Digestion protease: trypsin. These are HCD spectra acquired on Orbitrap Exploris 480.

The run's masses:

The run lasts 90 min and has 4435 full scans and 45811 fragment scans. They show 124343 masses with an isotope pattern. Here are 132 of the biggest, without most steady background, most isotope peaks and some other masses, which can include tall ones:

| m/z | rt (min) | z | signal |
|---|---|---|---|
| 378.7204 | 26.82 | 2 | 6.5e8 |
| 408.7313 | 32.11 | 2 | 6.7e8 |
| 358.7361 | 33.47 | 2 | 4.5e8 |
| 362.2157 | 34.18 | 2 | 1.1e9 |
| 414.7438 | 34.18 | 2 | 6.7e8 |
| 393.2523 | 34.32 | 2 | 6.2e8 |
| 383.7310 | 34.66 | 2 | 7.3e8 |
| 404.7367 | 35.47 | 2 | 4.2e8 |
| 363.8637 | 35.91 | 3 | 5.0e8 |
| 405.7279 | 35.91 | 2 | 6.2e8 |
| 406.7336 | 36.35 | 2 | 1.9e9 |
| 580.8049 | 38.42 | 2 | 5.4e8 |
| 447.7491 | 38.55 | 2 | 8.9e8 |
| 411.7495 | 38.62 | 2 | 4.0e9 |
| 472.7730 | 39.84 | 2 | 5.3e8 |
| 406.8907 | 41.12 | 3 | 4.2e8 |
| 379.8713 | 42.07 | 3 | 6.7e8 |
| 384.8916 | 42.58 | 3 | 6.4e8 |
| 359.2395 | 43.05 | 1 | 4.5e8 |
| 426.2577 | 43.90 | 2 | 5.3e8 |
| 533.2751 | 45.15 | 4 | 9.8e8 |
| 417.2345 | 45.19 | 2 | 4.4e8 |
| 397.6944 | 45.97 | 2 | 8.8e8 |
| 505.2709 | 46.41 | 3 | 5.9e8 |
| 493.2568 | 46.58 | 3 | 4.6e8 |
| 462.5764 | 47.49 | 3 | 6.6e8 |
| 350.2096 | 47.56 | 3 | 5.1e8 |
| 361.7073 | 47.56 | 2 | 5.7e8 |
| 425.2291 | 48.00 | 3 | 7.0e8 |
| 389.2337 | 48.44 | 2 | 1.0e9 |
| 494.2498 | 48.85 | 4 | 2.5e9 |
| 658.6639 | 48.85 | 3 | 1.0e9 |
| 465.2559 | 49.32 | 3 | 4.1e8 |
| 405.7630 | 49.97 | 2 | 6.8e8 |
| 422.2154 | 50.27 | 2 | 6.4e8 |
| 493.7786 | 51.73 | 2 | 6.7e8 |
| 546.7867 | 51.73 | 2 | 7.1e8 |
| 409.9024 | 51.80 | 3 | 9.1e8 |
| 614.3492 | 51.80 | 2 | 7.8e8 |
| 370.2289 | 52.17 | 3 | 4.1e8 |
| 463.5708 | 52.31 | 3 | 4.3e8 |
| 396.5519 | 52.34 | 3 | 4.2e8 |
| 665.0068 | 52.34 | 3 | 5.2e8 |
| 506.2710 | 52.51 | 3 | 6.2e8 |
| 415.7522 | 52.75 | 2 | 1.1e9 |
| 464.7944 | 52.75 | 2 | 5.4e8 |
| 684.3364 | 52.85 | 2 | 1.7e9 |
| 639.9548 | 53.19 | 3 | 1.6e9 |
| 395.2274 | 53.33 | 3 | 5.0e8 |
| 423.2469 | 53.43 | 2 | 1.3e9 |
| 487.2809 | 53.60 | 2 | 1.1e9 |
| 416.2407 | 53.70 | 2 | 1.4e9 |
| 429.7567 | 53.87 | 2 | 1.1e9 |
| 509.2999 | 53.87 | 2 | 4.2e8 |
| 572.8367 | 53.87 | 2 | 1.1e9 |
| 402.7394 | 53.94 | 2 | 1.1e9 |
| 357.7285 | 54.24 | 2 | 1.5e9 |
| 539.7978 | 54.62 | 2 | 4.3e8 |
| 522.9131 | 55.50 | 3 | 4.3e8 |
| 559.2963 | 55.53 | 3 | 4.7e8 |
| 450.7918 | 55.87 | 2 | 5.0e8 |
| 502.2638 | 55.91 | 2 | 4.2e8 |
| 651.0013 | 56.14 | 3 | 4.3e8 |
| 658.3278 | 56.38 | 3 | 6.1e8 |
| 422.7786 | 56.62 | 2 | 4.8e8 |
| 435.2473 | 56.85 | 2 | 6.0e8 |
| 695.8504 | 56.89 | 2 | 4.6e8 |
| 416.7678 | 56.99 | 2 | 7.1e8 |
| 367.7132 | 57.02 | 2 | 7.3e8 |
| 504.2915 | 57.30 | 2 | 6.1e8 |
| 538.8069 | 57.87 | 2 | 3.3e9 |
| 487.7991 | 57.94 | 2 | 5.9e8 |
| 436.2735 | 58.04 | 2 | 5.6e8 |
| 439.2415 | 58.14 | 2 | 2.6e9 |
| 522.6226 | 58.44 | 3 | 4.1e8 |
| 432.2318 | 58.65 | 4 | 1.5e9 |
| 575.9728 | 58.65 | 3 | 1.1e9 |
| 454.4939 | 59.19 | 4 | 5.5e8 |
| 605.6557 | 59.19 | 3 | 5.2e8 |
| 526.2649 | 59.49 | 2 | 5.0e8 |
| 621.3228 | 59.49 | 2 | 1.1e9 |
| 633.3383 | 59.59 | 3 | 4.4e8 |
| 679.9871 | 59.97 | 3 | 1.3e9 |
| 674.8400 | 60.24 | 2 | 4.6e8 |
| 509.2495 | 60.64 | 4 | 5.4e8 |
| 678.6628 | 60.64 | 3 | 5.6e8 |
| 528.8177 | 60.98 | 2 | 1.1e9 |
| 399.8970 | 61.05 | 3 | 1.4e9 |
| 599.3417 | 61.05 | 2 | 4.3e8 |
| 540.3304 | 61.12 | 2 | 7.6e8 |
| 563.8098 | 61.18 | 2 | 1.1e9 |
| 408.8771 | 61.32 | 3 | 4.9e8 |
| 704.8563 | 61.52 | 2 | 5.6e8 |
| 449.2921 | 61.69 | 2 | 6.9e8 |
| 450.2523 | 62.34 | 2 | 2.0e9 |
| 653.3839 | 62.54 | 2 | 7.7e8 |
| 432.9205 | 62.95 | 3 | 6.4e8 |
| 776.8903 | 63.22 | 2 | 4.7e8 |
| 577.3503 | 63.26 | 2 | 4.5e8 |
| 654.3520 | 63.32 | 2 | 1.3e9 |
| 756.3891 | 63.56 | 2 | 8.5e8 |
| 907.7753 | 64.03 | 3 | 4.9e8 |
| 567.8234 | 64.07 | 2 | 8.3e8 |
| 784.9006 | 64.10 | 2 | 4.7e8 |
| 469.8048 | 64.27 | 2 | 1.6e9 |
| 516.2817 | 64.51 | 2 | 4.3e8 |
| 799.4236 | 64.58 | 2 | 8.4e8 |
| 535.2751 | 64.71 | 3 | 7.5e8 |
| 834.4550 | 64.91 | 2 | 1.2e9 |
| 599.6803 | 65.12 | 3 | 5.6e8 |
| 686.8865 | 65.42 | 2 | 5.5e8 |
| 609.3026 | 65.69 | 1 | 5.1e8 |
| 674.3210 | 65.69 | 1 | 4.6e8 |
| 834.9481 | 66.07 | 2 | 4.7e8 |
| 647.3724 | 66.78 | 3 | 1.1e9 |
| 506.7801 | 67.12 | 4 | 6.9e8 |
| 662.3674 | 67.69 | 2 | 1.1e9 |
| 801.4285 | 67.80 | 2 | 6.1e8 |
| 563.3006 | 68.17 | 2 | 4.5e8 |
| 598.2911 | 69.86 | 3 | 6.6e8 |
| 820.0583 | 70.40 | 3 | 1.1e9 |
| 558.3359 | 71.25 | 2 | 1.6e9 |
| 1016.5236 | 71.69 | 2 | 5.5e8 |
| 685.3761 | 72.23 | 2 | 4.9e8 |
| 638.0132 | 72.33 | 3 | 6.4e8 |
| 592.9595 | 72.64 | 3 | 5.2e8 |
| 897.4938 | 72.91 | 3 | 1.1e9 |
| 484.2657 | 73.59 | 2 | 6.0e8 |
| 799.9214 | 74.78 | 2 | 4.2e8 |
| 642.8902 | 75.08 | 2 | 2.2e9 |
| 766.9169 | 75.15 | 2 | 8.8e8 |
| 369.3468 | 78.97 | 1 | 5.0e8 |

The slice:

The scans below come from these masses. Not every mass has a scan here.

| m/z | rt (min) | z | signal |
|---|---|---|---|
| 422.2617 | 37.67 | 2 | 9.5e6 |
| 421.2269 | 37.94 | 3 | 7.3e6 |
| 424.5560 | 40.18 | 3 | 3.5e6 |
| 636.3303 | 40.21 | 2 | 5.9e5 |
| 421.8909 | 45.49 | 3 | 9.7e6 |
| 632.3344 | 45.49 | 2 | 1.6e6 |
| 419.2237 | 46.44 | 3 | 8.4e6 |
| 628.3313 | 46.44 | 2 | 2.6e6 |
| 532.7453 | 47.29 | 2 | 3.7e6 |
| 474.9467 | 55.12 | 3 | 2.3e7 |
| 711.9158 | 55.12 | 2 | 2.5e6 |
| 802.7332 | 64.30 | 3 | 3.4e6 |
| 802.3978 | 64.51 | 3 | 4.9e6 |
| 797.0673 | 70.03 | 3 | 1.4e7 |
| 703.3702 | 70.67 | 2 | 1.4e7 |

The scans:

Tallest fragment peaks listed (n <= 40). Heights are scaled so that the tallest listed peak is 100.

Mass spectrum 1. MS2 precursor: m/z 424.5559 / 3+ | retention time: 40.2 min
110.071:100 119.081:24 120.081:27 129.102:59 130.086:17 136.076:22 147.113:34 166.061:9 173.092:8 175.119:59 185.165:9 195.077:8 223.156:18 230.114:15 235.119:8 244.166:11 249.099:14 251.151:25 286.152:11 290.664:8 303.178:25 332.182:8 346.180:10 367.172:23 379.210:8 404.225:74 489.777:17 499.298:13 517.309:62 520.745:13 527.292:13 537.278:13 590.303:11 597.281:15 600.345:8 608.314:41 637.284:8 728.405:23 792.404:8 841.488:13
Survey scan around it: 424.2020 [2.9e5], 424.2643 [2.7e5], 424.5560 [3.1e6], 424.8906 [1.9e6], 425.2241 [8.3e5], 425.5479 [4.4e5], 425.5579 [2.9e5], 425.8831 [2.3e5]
What it could be: {"TQHLGAM(+15.99)LTQR": "almost certain"}
Identified fragments:
110.071  H immonium
175.119  y1
223.156  int HL-CO
230.114  b2
251.151  int HL
286.152  y2-NH3
303.178  y2
367.172  b3
379.210  int QHL
404.225  y3
499.298  y4-H2O
517.309  y4
537.278  b5
590.303  b6-H2O
600.345  y5-CH4SO
608.314  b6
728.405  y7-CH4SO
792.404  y7
841.488  y8-CH4SO

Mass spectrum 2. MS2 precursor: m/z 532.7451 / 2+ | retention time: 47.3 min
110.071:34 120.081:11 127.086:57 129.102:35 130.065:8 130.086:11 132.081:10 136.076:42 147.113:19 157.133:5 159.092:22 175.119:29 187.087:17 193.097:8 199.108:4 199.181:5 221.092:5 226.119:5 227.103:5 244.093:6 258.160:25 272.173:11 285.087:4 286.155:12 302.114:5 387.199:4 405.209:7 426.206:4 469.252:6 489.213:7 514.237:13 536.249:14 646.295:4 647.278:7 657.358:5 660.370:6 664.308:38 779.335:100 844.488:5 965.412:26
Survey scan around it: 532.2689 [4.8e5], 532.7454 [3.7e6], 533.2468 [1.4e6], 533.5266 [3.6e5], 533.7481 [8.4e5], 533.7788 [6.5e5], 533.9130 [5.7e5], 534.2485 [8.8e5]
What it could be: {"VWDQMTER": "almost certain"}
Identified fragments:
159.092  W immonium
175.119  y1
244.093  int DQ
258.160  a2
286.155  b2
302.114  int WD
387.199  y3-H2O
405.209  y3
536.249  y4
646.295  y5-H2O
647.278  y5-NH3
664.308  y5
779.335  y6
965.412  y7

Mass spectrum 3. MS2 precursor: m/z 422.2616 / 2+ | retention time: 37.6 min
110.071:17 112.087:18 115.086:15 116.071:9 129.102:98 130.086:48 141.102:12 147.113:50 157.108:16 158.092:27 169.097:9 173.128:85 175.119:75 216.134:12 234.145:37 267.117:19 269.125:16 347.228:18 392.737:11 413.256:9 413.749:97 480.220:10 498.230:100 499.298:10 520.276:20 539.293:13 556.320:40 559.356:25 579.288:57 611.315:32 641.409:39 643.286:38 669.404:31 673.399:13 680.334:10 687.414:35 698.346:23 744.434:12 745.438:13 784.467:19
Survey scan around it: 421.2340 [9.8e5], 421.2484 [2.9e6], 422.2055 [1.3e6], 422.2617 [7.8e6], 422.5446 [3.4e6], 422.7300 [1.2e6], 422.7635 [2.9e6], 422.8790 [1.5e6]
What it could be: {"RQTLGLR": "almost certain"}
Identified fragments:
112.087  R-NH3 immonium
157.108  y1-H2O
158.092  y1-NH3
175.119  y1
413.256  precursor-H2O++
413.749  precursor-NH3++
499.298  b4
539.293  b5-NH3
556.320  b5
559.356  y5
641.409  a6
669.404  b6
687.414  y6

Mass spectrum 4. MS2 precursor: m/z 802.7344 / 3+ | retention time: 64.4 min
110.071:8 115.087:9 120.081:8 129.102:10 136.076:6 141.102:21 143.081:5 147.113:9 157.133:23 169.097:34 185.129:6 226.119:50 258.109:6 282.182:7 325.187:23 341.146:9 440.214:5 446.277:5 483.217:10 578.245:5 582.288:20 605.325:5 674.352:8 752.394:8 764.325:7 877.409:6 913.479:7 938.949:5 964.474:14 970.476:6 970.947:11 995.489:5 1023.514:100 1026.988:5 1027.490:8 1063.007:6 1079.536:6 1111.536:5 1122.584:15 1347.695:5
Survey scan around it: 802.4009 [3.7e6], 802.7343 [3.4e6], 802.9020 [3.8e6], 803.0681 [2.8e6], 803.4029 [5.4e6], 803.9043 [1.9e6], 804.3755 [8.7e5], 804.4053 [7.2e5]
What it could be: {"AIPAIGFIAHM(+15.99)DTSPDFSGTNVK at M+1": "highly likely"}
Identified fragments:
110.071  H immonium
120.081  F immonium
129.102  y1-H2O
147.113  y1
157.133  a2
185.129  b2
282.182  b3
605.325  y6
752.394  y7
964.474  y9
1026.988  y19++
1027.490  y19++ isotope

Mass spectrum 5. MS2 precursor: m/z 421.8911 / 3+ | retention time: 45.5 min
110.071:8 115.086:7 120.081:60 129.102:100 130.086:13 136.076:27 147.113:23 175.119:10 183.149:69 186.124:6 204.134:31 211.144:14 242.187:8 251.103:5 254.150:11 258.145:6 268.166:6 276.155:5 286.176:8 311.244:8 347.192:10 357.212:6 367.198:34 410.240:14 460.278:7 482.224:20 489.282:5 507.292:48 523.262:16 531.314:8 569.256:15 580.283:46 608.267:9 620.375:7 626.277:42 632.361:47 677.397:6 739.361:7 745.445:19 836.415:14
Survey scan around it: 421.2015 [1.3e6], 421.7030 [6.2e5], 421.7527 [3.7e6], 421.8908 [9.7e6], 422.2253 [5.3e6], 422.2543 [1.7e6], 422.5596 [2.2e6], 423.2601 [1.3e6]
What it could be: {"EGLKPLGSDYGK": "almost certain"}
Identified fragments:
129.102  y1-H2O
130.086  y1-NH3
136.076  Y immonium
147.113  y1
186.124  y2-H2O
204.134  y2
254.150  b5-H2O++
258.145  int LGS
268.166  int PLG
367.198  y3
410.240  b4-H2O
482.224  y4
507.292  b5-H2O
569.256  y5
608.267  y6-H2O
620.375  b6-H2O
626.277  y6
677.397  b7-H2O
739.361  y7
836.415  y8

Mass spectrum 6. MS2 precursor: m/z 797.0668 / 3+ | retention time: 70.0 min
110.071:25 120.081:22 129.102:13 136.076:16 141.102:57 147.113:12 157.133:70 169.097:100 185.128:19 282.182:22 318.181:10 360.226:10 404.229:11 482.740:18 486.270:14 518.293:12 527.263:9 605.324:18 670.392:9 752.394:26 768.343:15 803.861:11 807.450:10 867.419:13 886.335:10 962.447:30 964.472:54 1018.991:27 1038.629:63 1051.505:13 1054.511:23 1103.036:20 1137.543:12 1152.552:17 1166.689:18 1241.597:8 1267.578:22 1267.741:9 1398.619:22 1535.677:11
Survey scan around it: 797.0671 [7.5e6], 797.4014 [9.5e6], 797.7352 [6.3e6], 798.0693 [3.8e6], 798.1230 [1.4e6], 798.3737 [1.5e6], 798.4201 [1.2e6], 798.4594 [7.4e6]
What it could be: {"AIPAIGFIAHMDTSPDFSGTNVK": "almost certain"}
Identified fragments:
110.071  H immonium
120.081  F immonium
129.102  y1-H2O
141.102  int PA-CO
147.113  y1
157.133  a2
169.097  int PA
185.128  b2
282.182  b3
318.181  int IGF
360.226  y3
482.740  y9++
486.270  int PAIGF
518.293  y5
605.324  y6
670.392  b7
752.394  y7
768.343  y14++
803.861  y15++
867.419  y8
962.447  y18++
964.472  y9
1018.991  y19++
1051.505  y10
1054.511  y20++
1103.036  y21++
1152.552  y11
1267.578  y12
1398.619  y13
1535.677  y14

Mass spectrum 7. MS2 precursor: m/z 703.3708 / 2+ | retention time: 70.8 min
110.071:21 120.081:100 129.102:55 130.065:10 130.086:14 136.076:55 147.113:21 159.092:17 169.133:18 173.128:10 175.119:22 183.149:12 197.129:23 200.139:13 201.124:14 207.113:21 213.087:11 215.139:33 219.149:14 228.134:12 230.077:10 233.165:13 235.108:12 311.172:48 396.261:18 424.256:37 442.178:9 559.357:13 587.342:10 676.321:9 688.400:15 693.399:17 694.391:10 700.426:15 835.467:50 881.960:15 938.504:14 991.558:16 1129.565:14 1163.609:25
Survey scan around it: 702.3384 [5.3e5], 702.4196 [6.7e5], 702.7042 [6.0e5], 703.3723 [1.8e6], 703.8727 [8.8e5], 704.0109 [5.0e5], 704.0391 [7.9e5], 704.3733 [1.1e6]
What it could be: {"ELGDGVFEVLATR": "almost certain"}
Identified fragments:
120.081  F immonium
175.119  y1
215.139  a2
230.077  int GDG
559.357  y5
688.400  y6
835.467  y7
991.558  y9
1163.609  y11

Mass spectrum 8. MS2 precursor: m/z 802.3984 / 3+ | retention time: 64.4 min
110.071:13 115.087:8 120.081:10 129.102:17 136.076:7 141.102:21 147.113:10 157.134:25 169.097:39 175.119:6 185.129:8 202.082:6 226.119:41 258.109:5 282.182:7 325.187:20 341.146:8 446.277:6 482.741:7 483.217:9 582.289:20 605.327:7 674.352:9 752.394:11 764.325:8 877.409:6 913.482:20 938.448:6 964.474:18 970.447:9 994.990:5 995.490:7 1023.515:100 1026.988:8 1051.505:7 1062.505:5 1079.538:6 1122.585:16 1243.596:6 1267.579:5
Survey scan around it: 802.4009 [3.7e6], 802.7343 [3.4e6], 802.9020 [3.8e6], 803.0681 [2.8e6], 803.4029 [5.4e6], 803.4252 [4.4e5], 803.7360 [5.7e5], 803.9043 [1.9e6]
Relative to scan 6, this peptide measures about 15.99 Da heavier. The peaks in common include that scan's b3, y1, y6, y7, y9, y9++, y10 and y12. Moved by the same mass, divided by the ion's charge: that scan's y18++ to 970.447, y19++ to 1026.988, y20++ to 1062.505.
What it could be: {"AIPAIGFIAHM(+15.99)DTSPDFSGTNVK": "highly likely"}
Identified fragments:
110.071  H immonium
120.081  F immonium
129.102  y1-H2O
147.113  y1
157.134  a2
185.129  b2
282.182  b3
482.741  y9++
605.327  y6
752.394  y7
938.448  y18-CH4SO++
964.474  y9
970.447  y18++
994.990  y19-CH4SO++
995.490  y19-CH4SO++ isotope
1026.988  y19++
1051.505  y10
1062.505  y20++
1267.579  y12

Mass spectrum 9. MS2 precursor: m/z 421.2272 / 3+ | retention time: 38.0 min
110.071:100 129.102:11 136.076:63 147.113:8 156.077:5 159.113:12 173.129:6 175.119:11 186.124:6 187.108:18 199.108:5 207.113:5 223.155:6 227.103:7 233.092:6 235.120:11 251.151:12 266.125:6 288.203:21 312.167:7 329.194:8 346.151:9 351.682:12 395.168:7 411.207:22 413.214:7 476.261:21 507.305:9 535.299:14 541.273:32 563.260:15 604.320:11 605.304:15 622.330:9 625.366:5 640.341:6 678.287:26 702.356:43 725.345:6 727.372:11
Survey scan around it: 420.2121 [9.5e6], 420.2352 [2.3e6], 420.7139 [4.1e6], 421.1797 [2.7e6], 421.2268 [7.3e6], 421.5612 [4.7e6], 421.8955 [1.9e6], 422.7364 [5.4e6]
What it could be: {"HLGGGISVGAHEK": "almost certain"}
Identified fragments:
110.071  H immonium
129.102  y1-H2O
147.113  y1
207.113  y3++
223.155  a2
251.151  b2
266.125  int GAH
395.168  int GAHE
413.214  y3
507.305  a6
535.299  b6
541.273  y5
604.320  b7-H2O
622.330  b7
640.341  y6
727.372  y7

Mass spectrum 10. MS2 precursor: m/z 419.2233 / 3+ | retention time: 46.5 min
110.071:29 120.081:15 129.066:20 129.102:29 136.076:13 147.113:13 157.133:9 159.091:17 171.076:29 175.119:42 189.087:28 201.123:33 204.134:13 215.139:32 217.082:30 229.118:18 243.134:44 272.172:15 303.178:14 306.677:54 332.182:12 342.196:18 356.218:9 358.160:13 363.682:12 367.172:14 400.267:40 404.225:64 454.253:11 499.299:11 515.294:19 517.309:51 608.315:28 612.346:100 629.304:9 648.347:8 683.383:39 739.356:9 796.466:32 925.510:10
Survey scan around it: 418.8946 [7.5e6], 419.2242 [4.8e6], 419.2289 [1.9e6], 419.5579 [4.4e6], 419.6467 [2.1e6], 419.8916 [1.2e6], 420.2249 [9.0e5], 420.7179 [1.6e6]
Against scan 1, this peptide measures about 16.00 Da lighter. Recurring here: scan 1's b3, b6, y1, y2, y3 and y4.
What it could be: {"TQHLGAMLTQR": "almost certain"}
Identified fragments:
110.071  H immonium
175.119  y1
303.178  y2
367.172  b3
404.225  y3
499.299  y4-H2O
517.309  y4
608.315  b6
648.347  y5
739.356  b7

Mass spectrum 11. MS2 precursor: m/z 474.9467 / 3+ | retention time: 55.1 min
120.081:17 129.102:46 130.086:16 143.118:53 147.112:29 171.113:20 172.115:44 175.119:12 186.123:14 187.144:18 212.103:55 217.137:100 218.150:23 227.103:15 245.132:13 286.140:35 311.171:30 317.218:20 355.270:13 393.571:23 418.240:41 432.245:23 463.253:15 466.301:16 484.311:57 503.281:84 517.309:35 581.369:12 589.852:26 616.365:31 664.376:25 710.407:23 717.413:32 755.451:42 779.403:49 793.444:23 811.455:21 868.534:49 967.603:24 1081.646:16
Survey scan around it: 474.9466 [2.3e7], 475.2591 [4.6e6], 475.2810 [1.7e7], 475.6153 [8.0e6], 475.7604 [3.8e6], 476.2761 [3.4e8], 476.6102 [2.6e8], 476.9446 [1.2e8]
What it could be: {"MIPNVINARPGLK": "almost certain"}
Identified fragments:
129.102  y1-H2O
130.086  y1-NH3
147.112  y1
217.137  a2
245.132  b2
311.171  int PNV
317.218  y3
393.571  y11+++
589.852  y11++
755.451  y7
868.534  y8
967.603  y9
1081.646  y10

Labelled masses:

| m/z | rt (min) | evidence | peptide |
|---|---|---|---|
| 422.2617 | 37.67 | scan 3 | RQTLGLR |
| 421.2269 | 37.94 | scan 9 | HLGGGISVGAHEK |
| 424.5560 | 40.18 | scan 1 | TQHLGAM(+15.99)LTQR |
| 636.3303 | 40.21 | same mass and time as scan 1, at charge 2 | TQHLGAM(+15.99)LTQR |
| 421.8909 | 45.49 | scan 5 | EGLKPLGSDYGK |
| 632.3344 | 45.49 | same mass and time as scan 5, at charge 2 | EGLKPLGSDYGK |
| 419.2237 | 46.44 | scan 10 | TQHLGAMLTQR |
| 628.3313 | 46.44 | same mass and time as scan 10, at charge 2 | TQHLGAMLTQR |
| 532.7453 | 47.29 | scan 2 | VWDQMTER |
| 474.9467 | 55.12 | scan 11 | MIPNVINARPGLK |
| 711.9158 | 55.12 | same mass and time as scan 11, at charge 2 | MIPNVINARPGLK |
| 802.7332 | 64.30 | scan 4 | AIPAIGFIAHM(+15.99)DTSPDFSGTNVK at M+1 |
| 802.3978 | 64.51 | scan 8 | AIPAIGFIAHM(+15.99)DTSPDFSGTNVK |
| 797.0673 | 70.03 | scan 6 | AIPAIGFIAHMDTSPDFSGTNVK |
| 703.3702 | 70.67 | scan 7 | ELGDGVFEVLATR |